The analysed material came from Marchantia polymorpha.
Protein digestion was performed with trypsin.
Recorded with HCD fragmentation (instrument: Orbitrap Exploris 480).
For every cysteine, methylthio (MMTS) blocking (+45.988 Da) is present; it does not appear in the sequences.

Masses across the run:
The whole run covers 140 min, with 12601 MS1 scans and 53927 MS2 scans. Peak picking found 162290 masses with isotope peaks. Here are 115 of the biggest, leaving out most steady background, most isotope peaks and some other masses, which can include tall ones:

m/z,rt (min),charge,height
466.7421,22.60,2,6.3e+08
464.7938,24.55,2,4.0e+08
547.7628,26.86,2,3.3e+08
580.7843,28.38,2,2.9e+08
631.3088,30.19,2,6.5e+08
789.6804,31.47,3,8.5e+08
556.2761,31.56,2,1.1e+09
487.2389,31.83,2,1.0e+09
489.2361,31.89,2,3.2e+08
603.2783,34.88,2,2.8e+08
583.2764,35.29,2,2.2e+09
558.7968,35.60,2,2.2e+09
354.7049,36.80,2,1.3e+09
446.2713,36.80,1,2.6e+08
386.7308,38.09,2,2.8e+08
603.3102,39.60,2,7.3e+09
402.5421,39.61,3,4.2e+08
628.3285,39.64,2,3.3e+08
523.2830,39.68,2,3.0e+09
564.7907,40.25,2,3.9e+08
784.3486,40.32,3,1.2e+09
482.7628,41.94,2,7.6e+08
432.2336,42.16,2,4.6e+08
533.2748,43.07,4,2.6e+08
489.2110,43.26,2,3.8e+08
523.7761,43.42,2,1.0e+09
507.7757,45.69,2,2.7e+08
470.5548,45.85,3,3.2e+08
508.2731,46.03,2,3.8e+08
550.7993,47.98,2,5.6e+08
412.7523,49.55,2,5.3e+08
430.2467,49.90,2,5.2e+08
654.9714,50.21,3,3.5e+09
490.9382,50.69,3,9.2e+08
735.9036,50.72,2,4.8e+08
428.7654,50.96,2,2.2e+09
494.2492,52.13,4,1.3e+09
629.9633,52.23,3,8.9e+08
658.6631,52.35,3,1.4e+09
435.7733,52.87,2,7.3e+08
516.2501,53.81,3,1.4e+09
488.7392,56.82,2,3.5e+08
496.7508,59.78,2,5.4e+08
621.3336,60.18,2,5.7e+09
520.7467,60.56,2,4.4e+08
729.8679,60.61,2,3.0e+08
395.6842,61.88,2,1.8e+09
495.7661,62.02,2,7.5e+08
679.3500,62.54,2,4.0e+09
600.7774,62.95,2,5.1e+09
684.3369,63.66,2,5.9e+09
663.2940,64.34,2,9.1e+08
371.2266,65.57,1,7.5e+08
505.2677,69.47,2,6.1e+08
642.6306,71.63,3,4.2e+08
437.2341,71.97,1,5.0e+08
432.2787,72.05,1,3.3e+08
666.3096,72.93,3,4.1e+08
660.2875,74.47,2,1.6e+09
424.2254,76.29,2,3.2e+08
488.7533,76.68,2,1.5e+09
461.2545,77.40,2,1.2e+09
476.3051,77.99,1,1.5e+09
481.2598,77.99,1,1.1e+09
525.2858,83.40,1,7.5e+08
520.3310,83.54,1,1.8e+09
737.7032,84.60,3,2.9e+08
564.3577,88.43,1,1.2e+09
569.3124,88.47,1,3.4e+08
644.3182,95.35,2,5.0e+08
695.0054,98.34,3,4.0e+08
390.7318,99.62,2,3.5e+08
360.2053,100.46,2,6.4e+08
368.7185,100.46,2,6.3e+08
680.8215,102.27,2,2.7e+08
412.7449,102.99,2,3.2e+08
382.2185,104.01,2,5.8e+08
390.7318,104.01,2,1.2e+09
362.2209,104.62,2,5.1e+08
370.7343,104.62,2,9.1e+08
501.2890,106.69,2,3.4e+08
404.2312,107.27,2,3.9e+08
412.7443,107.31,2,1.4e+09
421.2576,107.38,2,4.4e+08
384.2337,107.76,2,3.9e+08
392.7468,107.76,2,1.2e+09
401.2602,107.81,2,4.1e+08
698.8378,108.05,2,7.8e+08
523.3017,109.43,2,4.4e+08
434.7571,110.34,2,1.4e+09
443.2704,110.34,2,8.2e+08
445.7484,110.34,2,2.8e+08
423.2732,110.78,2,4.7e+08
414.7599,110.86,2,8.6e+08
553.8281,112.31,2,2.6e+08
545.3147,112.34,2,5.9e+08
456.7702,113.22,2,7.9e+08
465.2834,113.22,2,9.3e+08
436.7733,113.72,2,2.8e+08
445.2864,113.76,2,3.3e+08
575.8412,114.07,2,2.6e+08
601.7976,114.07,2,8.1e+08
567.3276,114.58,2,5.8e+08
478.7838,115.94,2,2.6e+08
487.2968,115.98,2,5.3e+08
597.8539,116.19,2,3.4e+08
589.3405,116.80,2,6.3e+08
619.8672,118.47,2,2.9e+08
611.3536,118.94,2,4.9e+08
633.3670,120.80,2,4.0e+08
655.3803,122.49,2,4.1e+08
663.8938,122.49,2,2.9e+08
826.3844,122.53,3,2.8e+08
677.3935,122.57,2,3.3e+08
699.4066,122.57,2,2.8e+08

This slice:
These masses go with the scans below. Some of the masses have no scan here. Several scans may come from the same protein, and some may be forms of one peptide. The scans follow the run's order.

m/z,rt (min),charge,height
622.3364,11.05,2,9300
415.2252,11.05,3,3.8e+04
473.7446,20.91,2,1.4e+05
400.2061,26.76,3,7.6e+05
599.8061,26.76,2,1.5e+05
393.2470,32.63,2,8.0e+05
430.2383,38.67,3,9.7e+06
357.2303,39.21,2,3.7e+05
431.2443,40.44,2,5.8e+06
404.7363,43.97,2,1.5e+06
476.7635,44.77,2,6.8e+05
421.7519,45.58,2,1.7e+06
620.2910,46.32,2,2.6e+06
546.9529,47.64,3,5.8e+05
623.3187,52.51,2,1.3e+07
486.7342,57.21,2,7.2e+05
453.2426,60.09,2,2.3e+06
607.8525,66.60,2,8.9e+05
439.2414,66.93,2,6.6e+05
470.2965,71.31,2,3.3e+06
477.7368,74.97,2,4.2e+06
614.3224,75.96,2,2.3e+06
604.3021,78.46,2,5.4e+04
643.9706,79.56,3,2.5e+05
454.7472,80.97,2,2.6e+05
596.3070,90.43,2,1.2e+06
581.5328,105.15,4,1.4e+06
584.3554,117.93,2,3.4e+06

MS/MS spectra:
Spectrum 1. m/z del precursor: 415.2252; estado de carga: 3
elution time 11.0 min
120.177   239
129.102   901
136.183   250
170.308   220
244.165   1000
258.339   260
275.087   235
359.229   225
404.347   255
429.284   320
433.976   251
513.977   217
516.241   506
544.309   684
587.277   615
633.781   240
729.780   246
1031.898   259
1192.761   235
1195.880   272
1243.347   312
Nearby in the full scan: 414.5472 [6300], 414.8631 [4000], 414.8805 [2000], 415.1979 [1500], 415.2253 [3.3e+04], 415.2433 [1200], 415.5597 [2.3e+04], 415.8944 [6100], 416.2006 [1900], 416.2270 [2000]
Ranking:
1. KQSGDALDGKPK (90%)
Fragment matches: 244.17 (y2+) | 429.28 (y4+) | 544.31 (y5+) | 516.24 (b5+) | 587.28 (b6+) | 129.10 (y1-H2O+)

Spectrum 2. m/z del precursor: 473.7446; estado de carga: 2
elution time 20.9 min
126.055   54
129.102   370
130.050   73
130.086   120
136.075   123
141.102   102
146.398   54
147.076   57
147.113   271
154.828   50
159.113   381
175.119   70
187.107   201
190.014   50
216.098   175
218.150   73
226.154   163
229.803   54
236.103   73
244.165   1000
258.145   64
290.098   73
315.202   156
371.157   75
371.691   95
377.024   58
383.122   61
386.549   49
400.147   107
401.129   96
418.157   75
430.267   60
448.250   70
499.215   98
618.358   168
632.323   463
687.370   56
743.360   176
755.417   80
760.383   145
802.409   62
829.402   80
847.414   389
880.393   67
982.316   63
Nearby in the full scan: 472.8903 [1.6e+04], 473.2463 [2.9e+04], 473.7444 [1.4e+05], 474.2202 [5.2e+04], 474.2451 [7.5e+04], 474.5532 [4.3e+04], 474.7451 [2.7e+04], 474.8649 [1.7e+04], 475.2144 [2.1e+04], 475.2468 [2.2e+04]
Ranking:
1. VSQSDSVPK (99%)
Fragment matches: 147.11 (y1+) | 244.17 (y2+) | 430.27 (y4+) | 632.32 (y6+) | 760.38 (y7+) | 847.41 (y8+) | 187.11 (b2+) | 129.10 (y1-H2O+) | 130.09 (y1-NH3+) | 226.15 (y2-H2O+) | 743.36 (y7-NH3+) | 371.69 (y7-H2O++) | 829.40 (y8-H2O+) | 499.22 (b5-H2O+) | 159.11 (a2+) | 216.10 (internal SQ) | 290.10 (internal SDS) | 418.16 (internal SQSD)

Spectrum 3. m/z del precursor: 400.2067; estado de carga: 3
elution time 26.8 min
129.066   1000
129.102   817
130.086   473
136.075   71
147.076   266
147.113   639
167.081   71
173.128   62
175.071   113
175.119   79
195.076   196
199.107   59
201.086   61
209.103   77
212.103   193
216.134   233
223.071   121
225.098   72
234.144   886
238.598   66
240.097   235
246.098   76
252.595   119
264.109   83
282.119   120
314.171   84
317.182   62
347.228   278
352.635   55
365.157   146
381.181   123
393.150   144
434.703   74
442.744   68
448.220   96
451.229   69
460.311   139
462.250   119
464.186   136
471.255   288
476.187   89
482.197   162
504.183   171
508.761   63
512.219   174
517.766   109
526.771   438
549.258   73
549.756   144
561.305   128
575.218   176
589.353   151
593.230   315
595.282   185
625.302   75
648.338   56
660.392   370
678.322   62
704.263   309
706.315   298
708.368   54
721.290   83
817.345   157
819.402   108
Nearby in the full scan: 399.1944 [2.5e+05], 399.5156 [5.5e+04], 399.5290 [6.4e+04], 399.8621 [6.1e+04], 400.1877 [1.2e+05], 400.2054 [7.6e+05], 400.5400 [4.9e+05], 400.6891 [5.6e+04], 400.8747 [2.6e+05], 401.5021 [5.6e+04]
Ranking:
1. EQGSHAELLSK (99%)
Fragment matches: 147.11 (y1+) | 234.14 (y2+) | 347.23 (y3+) | 460.31 (y4+) | 589.35 (y5+) | 660.39 (y6+) | 442.74 (y8++) | 471.26 (y9++) | 129.10 (y1-H2O+) | 130.09 (y1-NH3+) | 216.13 (y2-H2O+) | 462.25 (y9-H2O++) | 526.77 (y10-NH3++) | 240.10 (b2-H2O+) | 593.23 (b6-NH3+) | 721.29 (b7-H2O+) | 264.11 (internal GSH-H2O) | 282.12 (internal GSH) | 314.17 (internal AEL) | 451.23 (internal HAEL)

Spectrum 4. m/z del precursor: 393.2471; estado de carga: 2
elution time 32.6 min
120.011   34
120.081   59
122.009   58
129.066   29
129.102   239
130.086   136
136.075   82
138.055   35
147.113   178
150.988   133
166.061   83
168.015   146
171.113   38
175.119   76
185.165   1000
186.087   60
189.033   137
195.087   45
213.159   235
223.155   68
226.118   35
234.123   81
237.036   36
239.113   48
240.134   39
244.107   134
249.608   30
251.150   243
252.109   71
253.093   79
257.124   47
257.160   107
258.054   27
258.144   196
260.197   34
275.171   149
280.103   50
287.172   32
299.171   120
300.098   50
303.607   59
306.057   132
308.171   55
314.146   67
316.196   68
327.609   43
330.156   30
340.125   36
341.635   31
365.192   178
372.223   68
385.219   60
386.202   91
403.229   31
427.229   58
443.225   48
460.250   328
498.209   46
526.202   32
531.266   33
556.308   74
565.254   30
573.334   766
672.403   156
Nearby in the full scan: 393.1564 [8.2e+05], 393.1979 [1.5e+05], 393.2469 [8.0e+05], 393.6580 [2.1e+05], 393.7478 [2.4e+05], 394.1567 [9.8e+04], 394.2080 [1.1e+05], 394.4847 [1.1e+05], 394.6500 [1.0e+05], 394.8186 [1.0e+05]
Ranking:
1. LVLGQQK (95%)
Fragment matches: 147.11 (y1+) | 275.17 (y2+) | 403.23 (y3+) | 460.25 (y4+) | 573.33 (y5+) | 287.17 (y5++) | 672.40 (y6+) | 213.16 (b2+) | 129.10 (y1-H2O+) | 130.09 (y1-NH3+) | 257.16 (y2-H2O+) | 258.14 (y2-NH3+) | 385.22 (y3-H2O+) | 386.20 (y3-NH3+) | 443.23 (y4-NH3+) | 556.31 (y5-NH3+) | 185.17 (a2+) | 171.11 (internal LG) | 186.09 (internal GQ) | 257.12 (internal QQ) | 299.17 (internal LGQ) | 314.15 (internal GQQ) | 427.23 (internal LGQQ)

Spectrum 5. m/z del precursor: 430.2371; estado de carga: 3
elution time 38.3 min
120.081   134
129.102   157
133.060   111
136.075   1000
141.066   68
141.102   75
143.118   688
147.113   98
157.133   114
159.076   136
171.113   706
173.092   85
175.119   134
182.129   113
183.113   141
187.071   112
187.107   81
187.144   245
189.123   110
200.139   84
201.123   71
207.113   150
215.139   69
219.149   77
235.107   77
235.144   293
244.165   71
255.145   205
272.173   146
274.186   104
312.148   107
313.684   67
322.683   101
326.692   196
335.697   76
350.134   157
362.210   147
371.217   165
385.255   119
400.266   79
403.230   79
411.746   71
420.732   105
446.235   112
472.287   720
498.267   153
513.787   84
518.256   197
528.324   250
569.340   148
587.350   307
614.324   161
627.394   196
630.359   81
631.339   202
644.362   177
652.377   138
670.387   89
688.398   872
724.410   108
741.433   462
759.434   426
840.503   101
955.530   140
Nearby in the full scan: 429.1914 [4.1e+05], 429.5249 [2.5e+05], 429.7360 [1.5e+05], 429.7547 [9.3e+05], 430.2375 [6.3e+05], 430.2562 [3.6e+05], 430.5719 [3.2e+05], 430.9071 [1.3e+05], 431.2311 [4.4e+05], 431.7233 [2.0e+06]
Ranking:
1. VYADVNVQRPK (99%)
Fragment matches: 147.11 (y1+) | 244.17 (y2+) | 400.27 (y3+) | 528.32 (y4+) | 627.39 (y5+) | 741.43 (y6+) | 371.22 (y6++) | 840.50 (y7+) | 955.53 (y8+) | 513.79 (y9++) | 129.10 (y1-H2O+) | 724.41 (y6-NH3+) | 235.14 (a2+) | 350.13 (internal YAD) | 136.08 (imm Y)

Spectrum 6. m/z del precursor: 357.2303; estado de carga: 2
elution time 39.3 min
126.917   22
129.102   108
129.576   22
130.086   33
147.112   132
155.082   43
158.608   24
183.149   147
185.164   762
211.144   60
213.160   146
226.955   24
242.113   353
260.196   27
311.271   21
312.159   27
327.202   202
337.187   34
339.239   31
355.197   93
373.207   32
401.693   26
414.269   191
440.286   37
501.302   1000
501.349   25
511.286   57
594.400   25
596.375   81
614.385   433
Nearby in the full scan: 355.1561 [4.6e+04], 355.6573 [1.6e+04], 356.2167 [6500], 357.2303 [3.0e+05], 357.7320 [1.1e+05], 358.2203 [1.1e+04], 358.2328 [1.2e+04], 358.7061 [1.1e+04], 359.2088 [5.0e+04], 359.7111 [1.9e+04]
Ranking:
1. VLSPAVK (95%)
Fragment matches: 147.11 (y1+) | 414.27 (y4+) | 501.30 (y5+) | 614.39 (y6+) | 213.16 (b2+) | 129.10 (y1-H2O+) | 130.09 (y1-NH3+) | 596.38 (y6-H2O+) | 185.16 (a2+) | 355.20 (internal SPAV)

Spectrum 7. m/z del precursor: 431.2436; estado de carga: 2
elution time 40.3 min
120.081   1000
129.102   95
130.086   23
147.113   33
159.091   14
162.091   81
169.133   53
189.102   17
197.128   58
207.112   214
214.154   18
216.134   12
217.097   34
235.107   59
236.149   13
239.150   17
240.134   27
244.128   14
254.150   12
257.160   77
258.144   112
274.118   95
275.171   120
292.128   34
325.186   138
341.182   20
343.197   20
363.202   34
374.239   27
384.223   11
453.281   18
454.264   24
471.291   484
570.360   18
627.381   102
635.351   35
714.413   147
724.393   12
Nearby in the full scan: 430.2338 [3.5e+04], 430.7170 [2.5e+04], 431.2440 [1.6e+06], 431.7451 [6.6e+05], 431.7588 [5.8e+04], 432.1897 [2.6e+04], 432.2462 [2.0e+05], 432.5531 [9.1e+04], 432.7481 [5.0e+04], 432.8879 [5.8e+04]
Ranking:
1. FSGVPVQK (99%)
Fragment matches: 147.11 (y1+) | 275.17 (y2+) | 374.24 (y3+) | 471.29 (y4+) | 236.15 (y4++) | 570.36 (y5+) | 627.38 (y6+) | 714.41 (y7+) | 235.11 (b2+) | 292.13 (b3+) | 129.10 (y1-H2O+) | 130.09 (y1-NH3+) | 257.16 (y2-H2O+) | 258.14 (y2-NH3+) | 453.28 (y4-H2O+) | 454.26 (y4-NH3+) | 217.10 (b2-H2O+) | 274.12 (b3-H2O+) | 207.11 (a2+) | 169.13 (internal VP-CO) | 197.13 (internal VP) | 244.13 (internal SGV) | 254.15 (internal GVP) | 325.19 (internal PVQ) | 341.18 (internal SGVP) | 120.08 (imm F)

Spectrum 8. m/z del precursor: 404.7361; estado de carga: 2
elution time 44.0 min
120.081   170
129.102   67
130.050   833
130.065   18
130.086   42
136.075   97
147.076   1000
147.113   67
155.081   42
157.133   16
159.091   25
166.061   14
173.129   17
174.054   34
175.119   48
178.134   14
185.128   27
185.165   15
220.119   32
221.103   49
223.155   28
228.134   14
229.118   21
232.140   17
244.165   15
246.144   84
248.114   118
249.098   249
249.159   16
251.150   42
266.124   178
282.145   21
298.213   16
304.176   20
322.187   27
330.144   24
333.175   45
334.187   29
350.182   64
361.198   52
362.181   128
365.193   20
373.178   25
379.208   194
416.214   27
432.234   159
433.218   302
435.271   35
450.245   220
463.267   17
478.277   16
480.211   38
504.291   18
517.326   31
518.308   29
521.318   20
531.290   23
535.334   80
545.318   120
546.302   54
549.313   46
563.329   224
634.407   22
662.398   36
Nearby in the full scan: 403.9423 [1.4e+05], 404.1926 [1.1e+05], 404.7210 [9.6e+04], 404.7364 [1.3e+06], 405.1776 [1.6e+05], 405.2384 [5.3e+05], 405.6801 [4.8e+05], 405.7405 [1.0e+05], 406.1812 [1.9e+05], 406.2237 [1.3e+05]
Ranking:
1. QHIALVQ (98%)
Fragment matches: 147.08 (y1+) | 246.14 (y2+) | 266.12 (b2+) | 379.21 (b3+) | 450.25 (b4+) | 563.33 (b5+) | 662.40 (b6+) | 130.05 (y1-NH3+) | 228.13 (y2-H2O+) | 229.12 (y2-NH3+) | 248.11 (b2-H2O+) | 249.10 (b2-NH3+) | 361.20 (b3-H2O+) | 362.18 (b3-NH3+) | 432.23 (b4-H2O+) | 433.22 (b4-NH3+) | 545.32 (b5-H2O+) | 546.30 (b5-NH3+) | 535.33 (a5+) | 634.41 (a6+) | 157.13 (internal IA-CO) | 185.13 (internal IA) | 223.16 (internal HI-CO) | 251.15 (internal HI) | 298.21 (internal IAL) | 322.19 (internal HIA) | 435.27 (internal HIAL)

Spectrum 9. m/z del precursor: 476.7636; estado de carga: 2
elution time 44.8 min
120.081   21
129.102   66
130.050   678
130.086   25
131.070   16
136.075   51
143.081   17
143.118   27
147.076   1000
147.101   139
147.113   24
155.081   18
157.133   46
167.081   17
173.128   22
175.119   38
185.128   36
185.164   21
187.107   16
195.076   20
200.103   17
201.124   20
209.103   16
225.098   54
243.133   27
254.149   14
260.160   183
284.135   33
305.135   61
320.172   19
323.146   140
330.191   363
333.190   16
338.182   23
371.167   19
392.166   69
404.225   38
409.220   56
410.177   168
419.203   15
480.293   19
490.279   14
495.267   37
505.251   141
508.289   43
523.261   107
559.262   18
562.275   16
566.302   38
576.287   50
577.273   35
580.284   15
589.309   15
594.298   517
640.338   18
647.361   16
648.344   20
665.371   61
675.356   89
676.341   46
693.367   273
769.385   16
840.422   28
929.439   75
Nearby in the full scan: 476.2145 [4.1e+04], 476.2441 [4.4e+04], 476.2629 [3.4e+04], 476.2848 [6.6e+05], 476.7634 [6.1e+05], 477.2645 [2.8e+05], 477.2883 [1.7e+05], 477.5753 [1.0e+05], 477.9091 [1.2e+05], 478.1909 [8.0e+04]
Ranking:
1. NAHSIAVIQ (99%)
Fragment matches: 147.08 (y1+) | 260.16 (y2+) | 323.15 (b3+) | 410.18 (b4+) | 523.26 (b5+) | 594.30 (b6+) | 693.37 (b7+) | 130.05 (y1-NH3+) | 243.13 (y2-NH3+) | 305.14 (b3-H2O+) | 392.17 (b4-H2O+) | 505.25 (b5-H2O+) | 576.29 (b6-H2O+) | 577.27 (b6-NH3+) | 675.36 (b7-H2O+) | 676.34 (b7-NH3+) | 338.18 (b7-H2O++) | 495.27 (a5+) | 566.30 (a6+) | 665.37 (a7+) | 157.13 (internal IA-CO) | 173.13 (internal SI-CO) | 185.13 (internal IA) | 201.12 (internal SI) | 209.10 (internal AH) | 225.10 (internal HS) | 409.22 (internal AHSI)

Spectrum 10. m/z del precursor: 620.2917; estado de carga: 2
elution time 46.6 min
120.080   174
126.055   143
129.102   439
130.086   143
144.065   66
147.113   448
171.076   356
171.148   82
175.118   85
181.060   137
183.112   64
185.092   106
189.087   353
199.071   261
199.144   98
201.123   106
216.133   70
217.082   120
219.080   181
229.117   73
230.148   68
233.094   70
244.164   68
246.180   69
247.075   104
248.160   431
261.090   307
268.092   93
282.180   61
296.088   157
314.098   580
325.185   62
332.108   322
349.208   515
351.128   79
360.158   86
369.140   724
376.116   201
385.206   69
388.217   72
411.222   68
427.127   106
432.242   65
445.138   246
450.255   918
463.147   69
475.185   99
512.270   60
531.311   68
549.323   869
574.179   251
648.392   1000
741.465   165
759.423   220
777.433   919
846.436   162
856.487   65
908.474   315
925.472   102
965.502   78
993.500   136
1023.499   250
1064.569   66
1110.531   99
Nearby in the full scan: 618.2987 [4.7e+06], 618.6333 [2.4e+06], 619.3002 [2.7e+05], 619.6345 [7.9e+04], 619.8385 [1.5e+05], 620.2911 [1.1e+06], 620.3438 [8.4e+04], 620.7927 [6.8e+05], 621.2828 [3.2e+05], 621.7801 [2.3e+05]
Ranking:
1. ESDMEVVTTTK (99%)
Fragment matches: 147.11 (y1+) | 248.16 (y2+) | 349.21 (y3+) | 450.26 (y4+) | 549.32 (y5+) | 648.39 (y6+) | 777.43 (y7+) | 908.47 (y8+) | 1023.50 (y9+) | 1110.53 (y10+) | 217.08 (b2+) | 332.11 (b3+) | 463.15 (b4+) | 129.10 (y1-H2O+) | 130.09 (y1-NH3+) | 230.15 (y2-H2O+) | 432.24 (y4-H2O+) | 531.31 (y5-H2O+) | 759.42 (y7-H2O+) | 199.07 (b2-H2O+) | 314.10 (b3-H2O+) | 445.14 (b4-H2O+) | 574.18 (b5-H2O+) | 189.09 (a2+) | 171.15 (internal VV-CO) | 183.11 (internal VT-H2O) | 199.14 (internal VV) | 201.12 (internal VT) | 219.08 (internal DM-CO) | 229.12 (internal EV) | 233.09 (internal ME-CO) | 247.08 (internal DM) | 261.09 (internal ME) | 360.16 (internal MEV) | 376.12 (internal DME) | 475.19 (internal DMEV)

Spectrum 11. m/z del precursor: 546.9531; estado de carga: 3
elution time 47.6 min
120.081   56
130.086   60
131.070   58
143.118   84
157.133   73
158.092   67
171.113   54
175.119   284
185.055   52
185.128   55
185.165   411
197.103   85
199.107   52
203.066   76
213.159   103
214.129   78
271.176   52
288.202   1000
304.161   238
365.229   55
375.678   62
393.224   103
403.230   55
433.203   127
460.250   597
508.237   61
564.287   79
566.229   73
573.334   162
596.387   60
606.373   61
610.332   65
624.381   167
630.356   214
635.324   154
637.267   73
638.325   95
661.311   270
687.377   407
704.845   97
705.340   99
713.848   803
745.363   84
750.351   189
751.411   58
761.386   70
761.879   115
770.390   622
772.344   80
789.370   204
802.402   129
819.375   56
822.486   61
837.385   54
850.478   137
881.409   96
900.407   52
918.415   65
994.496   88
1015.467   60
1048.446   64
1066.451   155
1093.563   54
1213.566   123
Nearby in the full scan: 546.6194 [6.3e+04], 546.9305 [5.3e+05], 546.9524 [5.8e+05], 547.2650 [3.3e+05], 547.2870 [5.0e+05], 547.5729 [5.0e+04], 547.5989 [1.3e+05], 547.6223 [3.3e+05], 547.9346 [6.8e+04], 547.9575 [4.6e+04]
Ranking:
1. VLGRPTPEQDIEER (99%)
Fragment matches: 175.12 (y1+) | 304.16 (y2+) | 433.20 (y3+) | 661.31 (y5+) | 789.37 (y6+) | 918.42 (y7+) | 1015.47 (y8+) | 508.24 (y8++) | 1213.57 (y10+) | 713.85 (y12++) | 770.39 (y13++) | 213.16 (b2+) | 624.38 (b6+) | 850.48 (b8+) | 1093.56 (b10+) | 158.09 (y1-NH3+) | 772.34 (y6-NH3+) | 900.41 (y7-H2O+) | 704.85 (y12-H2O++) | 705.34 (y12-NH3++) | 761.39 (y13-H2O++) | 761.88 (y13-NH3++) | 606.37 (b6-H2O+) | 185.17 (a2+) | 596.39 (a6+) | 822.49 (a8+) | 143.12 (internal LG-CO) | 171.11 (internal LG) | 199.11 (internal PT) | 214.13 (internal GR)
Probable second peptide in the scan: LAAHGGGADSDGGLGDLR, charge 3, m/z 546.93; its peaks: 185.13 (b2+) | 288.20 (y2+) | 393.22 (b4+) | 403.23 (y3+) | 460.25 (y4+) | 564.29 (b7+) | 573.33 (y5+) | 630.36 (y6+) | 635.32 (b8+) | 687.38 (y7+) | 750.35 (b9+) | 802.40 (y8+) | 837.39 (b10+) | 1066.45 (b13+)

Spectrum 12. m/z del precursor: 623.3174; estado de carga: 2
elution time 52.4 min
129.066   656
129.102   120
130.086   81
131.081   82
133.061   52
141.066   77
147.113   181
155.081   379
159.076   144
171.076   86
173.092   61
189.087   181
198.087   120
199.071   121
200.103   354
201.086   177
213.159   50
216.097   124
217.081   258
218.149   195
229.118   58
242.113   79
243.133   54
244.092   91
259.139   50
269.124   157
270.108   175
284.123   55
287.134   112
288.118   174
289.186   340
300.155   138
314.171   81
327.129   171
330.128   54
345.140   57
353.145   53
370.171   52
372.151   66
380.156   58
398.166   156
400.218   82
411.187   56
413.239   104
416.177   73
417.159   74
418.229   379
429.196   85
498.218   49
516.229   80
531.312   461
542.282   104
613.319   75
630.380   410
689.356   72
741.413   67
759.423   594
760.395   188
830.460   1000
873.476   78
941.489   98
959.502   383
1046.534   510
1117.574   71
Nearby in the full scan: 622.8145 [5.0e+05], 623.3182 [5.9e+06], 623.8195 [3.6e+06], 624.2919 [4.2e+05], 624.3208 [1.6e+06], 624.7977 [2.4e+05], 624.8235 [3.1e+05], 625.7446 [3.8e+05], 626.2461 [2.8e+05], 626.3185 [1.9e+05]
Ranking:
1. AGASEAEVIEAAK (99%)
Fragment matches: 147.11 (y1+) | 218.15 (y2+) | 289.19 (y3+) | 418.23 (y4+) | 531.31 (y5+) | 630.38 (y6+) | 759.42 (y7+) | 830.46 (y8+) | 959.50 (y9+) | 1046.53 (y10+) | 1117.57 (y11+) | 129.07 (b2+) | 200.10 (b3+) | 287.13 (b4+) | 416.18 (b5+) | 129.10 (y1-H2O+) | 130.09 (y1-NH3+) | 400.22 (y4-H2O+) | 741.41 (y7-H2O+) | 941.49 (y9-H2O+) | 269.12 (b4-H2O+) | 398.17 (b5-H2O+) | 259.14 (a4+) | 131.08 (internal AS-CO) | 141.07 (internal AS-H2O) | 159.08 (internal AS) | 173.09 (internal EA-CO) | 189.09 (internal SE-CO) | 198.09 (internal GAS-H2O) | 199.07 (internal SE-H2O) | 201.09 (internal EA) | 213.16 (internal VI) | 216.10 (internal GAS) | 217.08 (internal SE) | 229.12 (internal EV) | 243.13 (internal IE) | 270.11 (internal ASE-H2O) | 288.12 (internal ASE) | 300.16 (internal AEV) | 314.17 (internal IEA) | 330.13 (internal EAE) | 345.14 (internal GASE) | 413.24 (internal AEVI) | 417.16 (internal SEAE) | 429.20 (internal EAEV)

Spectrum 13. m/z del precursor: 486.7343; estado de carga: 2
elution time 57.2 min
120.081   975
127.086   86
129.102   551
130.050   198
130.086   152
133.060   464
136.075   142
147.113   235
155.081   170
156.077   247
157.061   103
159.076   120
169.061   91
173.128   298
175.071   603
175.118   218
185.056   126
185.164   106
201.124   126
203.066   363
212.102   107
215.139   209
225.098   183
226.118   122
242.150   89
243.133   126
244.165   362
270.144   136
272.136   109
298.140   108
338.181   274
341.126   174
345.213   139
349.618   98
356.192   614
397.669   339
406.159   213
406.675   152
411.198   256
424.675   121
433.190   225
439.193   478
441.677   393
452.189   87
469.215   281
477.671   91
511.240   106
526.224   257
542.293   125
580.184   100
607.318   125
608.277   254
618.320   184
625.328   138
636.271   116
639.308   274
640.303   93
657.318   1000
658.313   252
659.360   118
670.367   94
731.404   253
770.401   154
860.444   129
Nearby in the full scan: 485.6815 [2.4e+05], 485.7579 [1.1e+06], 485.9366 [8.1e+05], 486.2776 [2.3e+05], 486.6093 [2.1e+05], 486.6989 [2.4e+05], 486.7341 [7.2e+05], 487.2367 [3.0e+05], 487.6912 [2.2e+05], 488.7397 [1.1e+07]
Ranking: not identified

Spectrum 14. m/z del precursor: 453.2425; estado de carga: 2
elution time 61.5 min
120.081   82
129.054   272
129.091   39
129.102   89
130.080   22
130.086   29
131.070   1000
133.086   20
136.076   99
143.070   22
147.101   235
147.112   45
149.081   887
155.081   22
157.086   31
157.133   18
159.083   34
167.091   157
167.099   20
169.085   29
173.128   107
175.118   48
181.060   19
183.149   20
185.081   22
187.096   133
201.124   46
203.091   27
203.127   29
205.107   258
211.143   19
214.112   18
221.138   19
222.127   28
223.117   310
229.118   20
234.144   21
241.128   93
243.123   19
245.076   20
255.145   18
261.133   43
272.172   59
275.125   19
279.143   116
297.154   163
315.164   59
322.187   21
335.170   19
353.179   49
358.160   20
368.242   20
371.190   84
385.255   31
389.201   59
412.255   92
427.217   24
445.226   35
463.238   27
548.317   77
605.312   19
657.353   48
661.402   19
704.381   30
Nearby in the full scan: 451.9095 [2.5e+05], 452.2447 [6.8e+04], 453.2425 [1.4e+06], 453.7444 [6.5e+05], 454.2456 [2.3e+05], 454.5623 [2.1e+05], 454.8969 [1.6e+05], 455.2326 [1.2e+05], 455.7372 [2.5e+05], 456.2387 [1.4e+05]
Ranking:
1. EDIYIPR (70%)
Fragment matches: 175.12 (y1+) | 272.17 (y2+) | 385.26 (y3+) | 548.32 (y4+) | 661.40 (y5+) | 245.08 (b2+) | 358.16 (b3+) | 255.15 (y2-NH3+) | 136.08 (imm Y)

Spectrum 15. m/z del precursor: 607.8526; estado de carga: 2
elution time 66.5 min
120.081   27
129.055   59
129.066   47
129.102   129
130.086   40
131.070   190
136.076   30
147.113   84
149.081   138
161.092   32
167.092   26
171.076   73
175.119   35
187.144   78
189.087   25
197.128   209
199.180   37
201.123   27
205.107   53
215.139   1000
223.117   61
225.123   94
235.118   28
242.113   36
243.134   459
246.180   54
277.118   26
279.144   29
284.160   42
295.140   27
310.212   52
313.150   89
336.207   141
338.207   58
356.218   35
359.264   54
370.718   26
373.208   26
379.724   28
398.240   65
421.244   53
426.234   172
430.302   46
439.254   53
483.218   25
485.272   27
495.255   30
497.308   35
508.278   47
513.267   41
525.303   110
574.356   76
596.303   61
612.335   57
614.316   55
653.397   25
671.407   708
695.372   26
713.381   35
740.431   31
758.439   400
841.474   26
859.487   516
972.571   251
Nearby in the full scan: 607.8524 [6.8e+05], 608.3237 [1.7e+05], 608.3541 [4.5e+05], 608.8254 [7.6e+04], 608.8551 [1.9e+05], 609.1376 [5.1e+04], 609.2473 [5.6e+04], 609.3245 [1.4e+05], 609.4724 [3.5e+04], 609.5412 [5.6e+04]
Ranking:
1. EIITSPGSALVK (99%)
Fragment matches: 147.11 (y1+) | 246.18 (y2+) | 359.26 (y3+) | 430.30 (y4+) | 574.36 (y6+) | 671.41 (y7+) | 336.21 (y7++) | 758.44 (y8+) | 379.72 (y8++) | 859.49 (y9+) | 972.57 (y10+) | 243.13 (b2+) | 356.22 (b3+) | 129.10 (y1-H2O+) | 130.09 (y1-NH3+) | 653.40 (y7-H2O+) | 740.43 (y8-H2O+) | 370.72 (y8-H2O++) | 841.47 (y9-H2O+) | 421.24 (y9-H2O++) | 225.12 (b2-H2O+) | 338.21 (b3-H2O+) | 439.25 (b4-H2O+) | 215.14 (a2+) | 161.09 (internal TS-CO) | 171.08 (internal TS-H2O) | 189.09 (internal TS) | 242.11 (internal SPG) | 313.15 (internal PGSA) | 426.23 (internal PGSAL) | 525.30 (internal PGSALV)

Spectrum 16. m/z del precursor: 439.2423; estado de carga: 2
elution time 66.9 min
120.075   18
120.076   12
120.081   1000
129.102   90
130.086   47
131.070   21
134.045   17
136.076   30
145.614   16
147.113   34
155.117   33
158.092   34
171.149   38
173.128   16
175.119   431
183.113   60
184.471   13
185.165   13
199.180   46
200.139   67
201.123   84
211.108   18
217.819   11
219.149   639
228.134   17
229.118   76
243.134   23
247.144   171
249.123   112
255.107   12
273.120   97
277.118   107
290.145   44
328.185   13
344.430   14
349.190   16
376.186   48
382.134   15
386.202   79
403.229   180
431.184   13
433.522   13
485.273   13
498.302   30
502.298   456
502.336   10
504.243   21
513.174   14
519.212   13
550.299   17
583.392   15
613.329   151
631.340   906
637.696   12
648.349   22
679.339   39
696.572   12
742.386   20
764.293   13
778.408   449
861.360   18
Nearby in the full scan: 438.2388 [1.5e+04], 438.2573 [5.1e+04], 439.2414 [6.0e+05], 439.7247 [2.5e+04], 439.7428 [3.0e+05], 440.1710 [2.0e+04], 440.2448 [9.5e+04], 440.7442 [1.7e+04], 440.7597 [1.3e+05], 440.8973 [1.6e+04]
Ranking:
1. VFEVLDR (99%)
Fragment matches: 175.12 (y1+) | 290.15 (y2+) | 403.23 (y3+) | 502.30 (y4+) | 631.34 (y5+) | 778.41 (y6+) | 247.14 (b2+) | 376.19 (b3+) | 158.09 (y1-NH3+) | 273.12 (y2-NH3+) | 386.20 (y3-NH3+) | 485.27 (y4-NH3+) | 613.33 (y5-H2O+) | 219.15 (a2+) | 201.12 (internal EV-CO) | 211.11 (internal EV-H2O) | 229.12 (internal EV) | 249.12 (internal FE-CO) | 277.12 (internal FE) | 328.19 (internal VLD) | 120.08 (imm F)

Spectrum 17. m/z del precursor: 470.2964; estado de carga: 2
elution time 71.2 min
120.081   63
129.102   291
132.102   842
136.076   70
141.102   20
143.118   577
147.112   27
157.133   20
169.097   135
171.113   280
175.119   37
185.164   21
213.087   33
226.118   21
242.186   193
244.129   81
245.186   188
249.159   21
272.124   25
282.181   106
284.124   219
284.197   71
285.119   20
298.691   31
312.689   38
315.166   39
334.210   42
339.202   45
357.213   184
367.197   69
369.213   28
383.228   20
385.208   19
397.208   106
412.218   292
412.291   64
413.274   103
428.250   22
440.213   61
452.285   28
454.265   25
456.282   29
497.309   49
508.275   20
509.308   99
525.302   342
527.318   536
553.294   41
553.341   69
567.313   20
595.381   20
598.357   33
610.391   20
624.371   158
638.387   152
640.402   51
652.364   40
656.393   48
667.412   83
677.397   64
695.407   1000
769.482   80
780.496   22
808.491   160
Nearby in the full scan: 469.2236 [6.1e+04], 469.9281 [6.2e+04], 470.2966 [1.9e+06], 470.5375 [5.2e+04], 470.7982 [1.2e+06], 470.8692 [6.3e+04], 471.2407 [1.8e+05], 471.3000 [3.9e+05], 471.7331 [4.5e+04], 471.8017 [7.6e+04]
Ranking:
1. AVLKDPAIL (99%)
Fragment matches: 132.10 (y1+) | 245.19 (y2+) | 413.27 (y4+) | 656.39 (y6+) | 769.48 (y7+) | 171.11 (b2+) | 284.20 (b3+) | 412.29 (b4+) | 527.32 (b5+) | 624.37 (b6+) | 312.69 (b6++) | 695.41 (b7+) | 808.49 (b8+) | 638.39 (y6-H2O+) | 509.31 (b5-H2O+) | 677.40 (b7-H2O+) | 339.20 (b7-H2O++) | 143.12 (a2+) | 667.41 (a7+) | 780.50 (a8+) | 141.10 (internal PA-CO) | 169.10 (internal PA) | 213.09 (internal DP) | 242.19 (internal LK) | 244.13 (internal KD) | 282.18 (internal PAI) | 284.12 (internal DPA) | 357.21 (internal LKD) | 397.21 (internal DPAI) | 412.22 (internal KDPA) | 454.27 (internal LKDP) | 456.28 (internal VLKD)

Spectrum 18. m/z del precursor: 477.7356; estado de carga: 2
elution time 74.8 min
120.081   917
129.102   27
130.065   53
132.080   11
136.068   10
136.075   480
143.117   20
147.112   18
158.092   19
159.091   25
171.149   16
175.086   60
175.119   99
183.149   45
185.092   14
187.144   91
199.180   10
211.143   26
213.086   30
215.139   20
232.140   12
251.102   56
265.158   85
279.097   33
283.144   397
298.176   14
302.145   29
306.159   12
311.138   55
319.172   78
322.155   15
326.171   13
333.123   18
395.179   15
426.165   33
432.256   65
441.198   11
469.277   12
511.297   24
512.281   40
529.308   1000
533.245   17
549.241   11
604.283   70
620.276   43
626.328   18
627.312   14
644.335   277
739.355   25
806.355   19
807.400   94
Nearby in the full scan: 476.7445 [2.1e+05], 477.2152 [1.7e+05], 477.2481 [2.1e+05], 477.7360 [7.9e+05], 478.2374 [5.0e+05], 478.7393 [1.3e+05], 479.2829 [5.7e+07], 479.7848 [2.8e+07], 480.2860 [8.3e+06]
Ranking:
1. FYDPLSGR (90%)
2. FYDPISGR (10%)
Fragment matches (top candidate): 175.12 (y1+) | 232.14 (y2+) | 319.17 (y3+) | 432.26 (y4+) | 529.31 (y5+) | 265.16 (y5++) | 644.34 (y6+) | 807.40 (y7+) | 311.14 (b2+) | 426.17 (b3+) | 158.09 (y1-NH3+) | 302.15 (y3-NH3+) | 511.30 (y5-H2O+) | 512.28 (y5-NH3+) | 626.33 (y6-H2O+) | 627.31 (y6-NH3+) | 283.14 (a2+) | 183.15 (internal PL-CO) | 185.09 (internal DP-CO) | 211.14 (internal PL) | 213.09 (internal DP) | 251.10 (internal YD-CO) | 279.10 (internal YD) | 298.18 (internal PLS) | 326.17 (internal DPL) | 120.08 (imm F) | 136.08 (imm Y)

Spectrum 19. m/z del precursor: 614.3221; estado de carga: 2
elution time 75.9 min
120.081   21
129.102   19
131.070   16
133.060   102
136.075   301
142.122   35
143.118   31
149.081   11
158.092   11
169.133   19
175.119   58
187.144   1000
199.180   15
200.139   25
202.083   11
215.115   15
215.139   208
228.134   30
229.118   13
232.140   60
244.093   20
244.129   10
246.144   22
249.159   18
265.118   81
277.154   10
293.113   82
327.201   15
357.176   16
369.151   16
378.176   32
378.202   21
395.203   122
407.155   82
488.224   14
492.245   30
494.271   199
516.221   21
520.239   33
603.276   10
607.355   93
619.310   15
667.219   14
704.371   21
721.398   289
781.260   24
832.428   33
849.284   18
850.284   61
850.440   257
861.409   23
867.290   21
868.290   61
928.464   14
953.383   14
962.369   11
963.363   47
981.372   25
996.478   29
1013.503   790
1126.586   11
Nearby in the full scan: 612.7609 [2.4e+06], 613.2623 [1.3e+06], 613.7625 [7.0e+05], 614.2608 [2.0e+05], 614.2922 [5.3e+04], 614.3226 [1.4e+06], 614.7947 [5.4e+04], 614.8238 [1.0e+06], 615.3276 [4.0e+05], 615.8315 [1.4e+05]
Ranking:
1. TIYENIVYGR (99%)
Fragment matches: 175.12 (y1+) | 232.14 (y2+) | 395.20 (y3+) | 494.27 (y4+) | 607.36 (y5+) | 721.40 (y6+) | 850.44 (y7+) | 1013.50 (y8+) | 1126.59 (y9+) | 215.14 (b2+) | 378.20 (b3+) | 158.09 (y1-NH3+) | 215.12 (y2-NH3+) | 378.18 (y3-NH3+) | 704.37 (y6-NH3+) | 832.43 (y7-H2O+) | 996.48 (y8-NH3+) | 603.28 (b5-H2O+) | 187.14 (a2+) | 200.14 (internal NI-CO) | 228.13 (internal NI) | 244.09 (internal EN) | 249.16 (internal IY-CO) | 265.12 (internal YE-CO) | 277.15 (internal IY) | 293.11 (internal YE) | 327.20 (internal NIV) | 357.18 (internal ENI) | 407.16 (internal YEN) | 520.24 (internal IYEN) | 136.08 (imm Y)

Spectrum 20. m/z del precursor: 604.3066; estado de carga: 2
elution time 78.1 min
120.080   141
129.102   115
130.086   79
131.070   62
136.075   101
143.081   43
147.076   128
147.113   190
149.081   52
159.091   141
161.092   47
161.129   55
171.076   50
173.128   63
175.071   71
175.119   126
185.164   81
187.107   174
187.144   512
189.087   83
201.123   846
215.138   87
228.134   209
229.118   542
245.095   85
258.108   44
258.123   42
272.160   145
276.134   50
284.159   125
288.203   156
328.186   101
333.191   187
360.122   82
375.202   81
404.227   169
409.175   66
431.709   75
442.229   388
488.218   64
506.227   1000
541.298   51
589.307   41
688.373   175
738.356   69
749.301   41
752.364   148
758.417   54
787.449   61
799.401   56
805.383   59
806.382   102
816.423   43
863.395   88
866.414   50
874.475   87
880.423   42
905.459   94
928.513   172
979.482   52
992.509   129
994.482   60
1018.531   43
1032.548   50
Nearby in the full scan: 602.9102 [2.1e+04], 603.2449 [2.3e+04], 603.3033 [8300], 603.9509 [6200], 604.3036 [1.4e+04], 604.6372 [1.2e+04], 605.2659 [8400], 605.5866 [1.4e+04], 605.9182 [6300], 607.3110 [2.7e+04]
Ranking:
1. DIVQFVPM[Oxidation]DK (98%)
Fragment matches: 147.11 (y1+) | 409.18 (y3+) | 506.23 (y4+) | 752.36 (y6+) | 880.42 (y7+) | 979.48 (y8+) | 229.12 (b2+) | 328.19 (b3+) | 129.10 (y1-H2O+) | 130.09 (y1-NH3+) | 442.23 (y4-CH4SO+) | 488.22 (y4-H2O+) | 541.30 (y5-CH4SO+) | 816.42 (y7-CH4SO+) | 863.40 (y7-NH3+) | 431.71 (y7-H2O++) | 201.12 (a2+) | 360.12 (internal PM[Oxidation]D) | 375.20 (internal VQF) | 120.08 (imm F)

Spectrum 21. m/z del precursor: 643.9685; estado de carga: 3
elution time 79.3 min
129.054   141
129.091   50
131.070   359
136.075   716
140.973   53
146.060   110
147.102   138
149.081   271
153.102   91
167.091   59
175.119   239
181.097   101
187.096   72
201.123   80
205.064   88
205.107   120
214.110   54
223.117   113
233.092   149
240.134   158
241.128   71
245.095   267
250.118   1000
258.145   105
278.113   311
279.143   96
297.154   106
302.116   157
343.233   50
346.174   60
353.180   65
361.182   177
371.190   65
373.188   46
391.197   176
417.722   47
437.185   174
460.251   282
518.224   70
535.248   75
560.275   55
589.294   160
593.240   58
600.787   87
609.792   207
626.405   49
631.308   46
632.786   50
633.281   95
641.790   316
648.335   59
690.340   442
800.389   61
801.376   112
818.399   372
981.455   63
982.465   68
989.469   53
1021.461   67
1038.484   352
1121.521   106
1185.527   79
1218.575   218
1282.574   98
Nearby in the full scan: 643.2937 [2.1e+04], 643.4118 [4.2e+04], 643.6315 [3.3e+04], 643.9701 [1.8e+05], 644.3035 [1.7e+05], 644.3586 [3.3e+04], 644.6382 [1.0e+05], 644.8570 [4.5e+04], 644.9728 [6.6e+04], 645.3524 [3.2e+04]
Ranking:
1. NYISGLPM[Oxidation]GYQTEVGER (99%)
Fragment matches: 175.12 (y1+) | 361.18 (y3+) | 181.10 (y3++) | 460.25 (y4+) | 589.29 (y5+) | 690.34 (y6+) | 818.40 (y7+) | 981.46 (y8+) | 1038.48 (y9+) | 1185.53 (y10+) | 1282.57 (y11+) | 641.79 (y11++) | 278.11 (b2+) | 391.20 (b3+) | 535.25 (b5+) | 648.34 (b6+) | 800.39 (y7-H2O+) | 801.38 (y7-NH3+) | 1021.46 (y9-NH3+) | 1121.52 (y10-CH4SO+) | 1218.58 (y11-CH4SO+) | 609.79 (y11-CH4SO++) | 632.79 (y11-H2O++) | 633.28 (y11-NH3++) | 373.19 (b3-H2O+) | 518.22 (b5-NH3+) | 631.31 (b6-NH3+) | 250.12 (a2+) | 201.12 (internal IS) | 205.06 (internal M[Oxidation]G) | 240.13 (internal ISG-H2O) | 245.10 (internal PM[Oxidation]) | 258.15 (internal ISG) | 302.12 (internal PM[Oxidation]G) | 593.24 (internal PM[Oxidation]GYQ) | 136.08 (imm Y) | 982.47 (y8+ M+1)

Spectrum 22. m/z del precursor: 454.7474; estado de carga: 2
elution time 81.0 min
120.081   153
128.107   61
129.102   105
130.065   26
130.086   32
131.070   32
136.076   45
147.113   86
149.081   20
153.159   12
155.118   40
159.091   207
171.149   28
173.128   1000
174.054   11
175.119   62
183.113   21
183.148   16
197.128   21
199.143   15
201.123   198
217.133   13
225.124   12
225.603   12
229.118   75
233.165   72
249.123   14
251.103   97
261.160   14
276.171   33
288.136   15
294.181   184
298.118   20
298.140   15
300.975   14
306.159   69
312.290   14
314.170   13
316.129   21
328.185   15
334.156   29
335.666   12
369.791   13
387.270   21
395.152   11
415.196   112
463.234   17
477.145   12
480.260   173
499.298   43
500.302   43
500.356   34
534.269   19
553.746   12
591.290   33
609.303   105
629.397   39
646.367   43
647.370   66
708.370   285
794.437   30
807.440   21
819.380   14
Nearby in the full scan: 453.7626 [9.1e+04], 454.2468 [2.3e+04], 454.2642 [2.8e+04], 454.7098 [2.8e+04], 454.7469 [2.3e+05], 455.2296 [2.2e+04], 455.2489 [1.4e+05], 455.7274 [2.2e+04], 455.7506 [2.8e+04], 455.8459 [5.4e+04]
Ranking:
1. TVVEWFK (99%)
Fragment matches: 147.11 (y1+) | 294.18 (y2+) | 480.26 (y3+) | 609.30 (y4+) | 708.37 (y5+) | 807.44 (y6+) | 201.12 (b2+) | 129.10 (y1-H2O+) | 130.09 (y1-NH3+) | 276.17 (y2-H2O+) | 463.23 (y3-NH3+) | 591.29 (y4-H2O+) | 183.11 (b2-H2O+) | 173.13 (a2+) | 171.15 (internal VV-CO) | 199.14 (internal VV) | 229.12 (internal VE) | 288.14 (internal EW-CO) | 298.12 (internal EW-H2O) | 306.16 (internal WF-CO) | 316.13 (internal EW) | 328.19 (internal VVE) | 334.16 (internal WF) | 415.20 (internal VEW) | 120.08 (imm F) | 159.09 (imm W)

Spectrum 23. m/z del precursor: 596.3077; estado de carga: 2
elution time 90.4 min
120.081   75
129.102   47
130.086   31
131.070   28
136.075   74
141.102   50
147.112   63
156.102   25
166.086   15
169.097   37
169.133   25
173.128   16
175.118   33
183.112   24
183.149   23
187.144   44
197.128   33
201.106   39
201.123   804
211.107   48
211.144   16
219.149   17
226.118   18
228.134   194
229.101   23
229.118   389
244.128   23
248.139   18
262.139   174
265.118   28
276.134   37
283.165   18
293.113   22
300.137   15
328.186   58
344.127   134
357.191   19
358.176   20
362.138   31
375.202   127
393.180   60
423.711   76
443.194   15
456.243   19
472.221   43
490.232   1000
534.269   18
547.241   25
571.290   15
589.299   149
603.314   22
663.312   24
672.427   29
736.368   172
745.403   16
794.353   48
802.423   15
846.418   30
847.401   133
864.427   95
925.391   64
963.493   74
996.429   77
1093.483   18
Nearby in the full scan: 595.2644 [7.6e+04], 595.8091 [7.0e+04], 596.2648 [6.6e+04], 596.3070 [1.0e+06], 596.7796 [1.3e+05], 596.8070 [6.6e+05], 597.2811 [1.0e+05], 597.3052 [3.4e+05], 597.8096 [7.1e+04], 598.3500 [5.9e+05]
Against scan 20, this peptide measures about 16.00 Da lighter. Shared peaks include that scan's b2+, b3+ and y1+. Moved by the same mass: scan 20's y3+ to 393.18, y4+ to 490.23, y6+ to 736.37, y7+ to 864.43, y8+ to 963.49.
Ranking:
1. DIVQFVPMDK (99%)
Fragment matches: 147.11 (y1+) | 262.14 (y2+) | 393.18 (y3+) | 490.23 (y4+) | 589.30 (y5+) | 736.37 (y6+) | 864.43 (y7+) | 963.49 (y8+) | 229.12 (b2+) | 328.19 (b3+) | 456.24 (b4+) | 603.31 (b5+) | 129.10 (y1-H2O+) | 130.09 (y1-NH3+) | 244.13 (y2-H2O+) | 472.22 (y4-H2O+) | 571.29 (y5-H2O+) | 846.42 (y7-H2O+) | 847.40 (y7-NH3+) | 423.71 (y7-H2O++) | 211.11 (b2-H2O+) | 201.12 (a2+) | 169.13 (internal VP-CO) | 197.13 (internal VP) | 201.11 (internal PM-CO) | 228.13 (internal VQ) | 229.10 (internal PM) | 248.14 (internal QF-CO) | 276.13 (internal QF) | 344.13 (internal PMD) | 375.20 (internal VQF) | 443.19 (internal VPMD) | 120.08 (imm F)

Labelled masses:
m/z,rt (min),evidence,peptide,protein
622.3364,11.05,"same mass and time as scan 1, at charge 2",KQSGDALDGKPK,polynucleotide adenylyltransferase (A0A176WMA2)
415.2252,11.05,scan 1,KQSGDALDGKPK,polynucleotide adenylyltransferase (A0A176WMA2)
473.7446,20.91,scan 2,VSQSDSVPK,Uncharacterized protein (A0AAF6BFM4)
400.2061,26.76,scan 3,EQGSHAELLSK,Uncharacterized protein (A0AAF6AZU5)
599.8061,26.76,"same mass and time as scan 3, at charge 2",EQGSHAELLSK,Uncharacterized protein (A0AAF6AZU5)
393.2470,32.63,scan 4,LVLGQQK,Uncharacterized protein (A0AAF6BFM4)
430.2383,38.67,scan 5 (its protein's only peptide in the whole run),VYADVNVQRPK,non-specific serine/threonine protein kinase (A0A176W6M7) (rests on one peptide)
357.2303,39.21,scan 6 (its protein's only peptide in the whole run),VLSPAVK,Uncharacterized protein (A0AAF6BQ26) (rests on one peptide)
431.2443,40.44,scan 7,FSGVPVQK,C2 domain-containing protein (A0A176W2E8)
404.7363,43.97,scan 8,QHIALVQ,Uncharacterized protein (A0AAF6AZU5)
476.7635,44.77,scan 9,NAHSIAVIQ,Uncharacterized protein (A0AAF6AZU5)
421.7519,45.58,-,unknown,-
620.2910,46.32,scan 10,ESDMEVVTTTK,Enoyl reductase (ER) domain-containing protein (A0AAF6AS50)
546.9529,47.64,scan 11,VLGRPTPEQDIEER,polynucleotide adenylyltransferase (A0A176WMA2)
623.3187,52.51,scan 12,AGASEAEVIEAAK,Uncharacterized protein (A0AAF6AZU5)
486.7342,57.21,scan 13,unknown,-
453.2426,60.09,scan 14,EDIYIPR (uncertain),"Uncharacterized protein (A0AAF6BFM4), if the peptide is right"
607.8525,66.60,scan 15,EIITSPGSALVK,C2 domain-containing protein (A0A176W2E8)
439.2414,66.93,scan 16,VFEVLDR,Uncharacterized protein (A0AAF6AZU5)
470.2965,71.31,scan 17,AVLKDPAIL,Uncharacterized protein (A0AAF6AZU5)
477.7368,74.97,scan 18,FYDPLSGR,Uncharacterized protein (A0AAF6AZU5)
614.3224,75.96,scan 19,TIYENIVYGR,Uncharacterized protein (A0AAF6AZU5)
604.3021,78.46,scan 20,DIVQFVPM[Oxidation]DK,C2 domain-containing protein (A0A176W2E8)
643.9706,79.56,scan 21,NYISGLPM[Oxidation]GYQTEVGER,Uncharacterized protein (A0AAF6AZU5)
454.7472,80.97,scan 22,TVVEWFK,Enoyl reductase (ER) domain-containing protein (A0AAF6AS50)
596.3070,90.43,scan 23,DIVQFVPMDK,C2 domain-containing protein (A0A176W2E8)
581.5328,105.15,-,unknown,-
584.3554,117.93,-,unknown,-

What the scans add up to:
- Scans 1 and 11: 2 peptides of polynucleotide adenylyltransferase (AXG93_2852s1210, A0A176WMA2). These scans cover residues 620-631 and 641-654 of its 920 residues.
- Scans 2 and 4: 2 peptides of Uncharacterized protein (Mp_5g06580, A0AAF6BFM4). These scans cover residues 2121-2129 and 2201-2207 of its 7993 residues. Scan 14 may belong here too.
- Scans 3, 8, 9, 12, 16, 17, 18, 19 and 21: 9 peptides of Uncharacterized protein (Mp_3g11830, A0AAF6AZU5). These scans cover residues 1038-1044, 1116-1123, 1141-1147, 1156-1178, 1184-1200, 1217-1225, 1267-1275 and 1281-1291 of its 1309 residues.
- Scans 7, 15, 20 and 23: 3 peptides of C2 domain-containing protein (AXG93_4332s1260, A0A176W2E8). These scans cover residues 124-131, 149-160 and 537-546 of its 587 residues.
- Scans 10 and 22: 2 peptides of Enoyl reductase (ER) domain-containing protein (Mp_1g20080, A0AAF6AS50). These scans cover residues 83-93 and 355-361 of its 401 residues.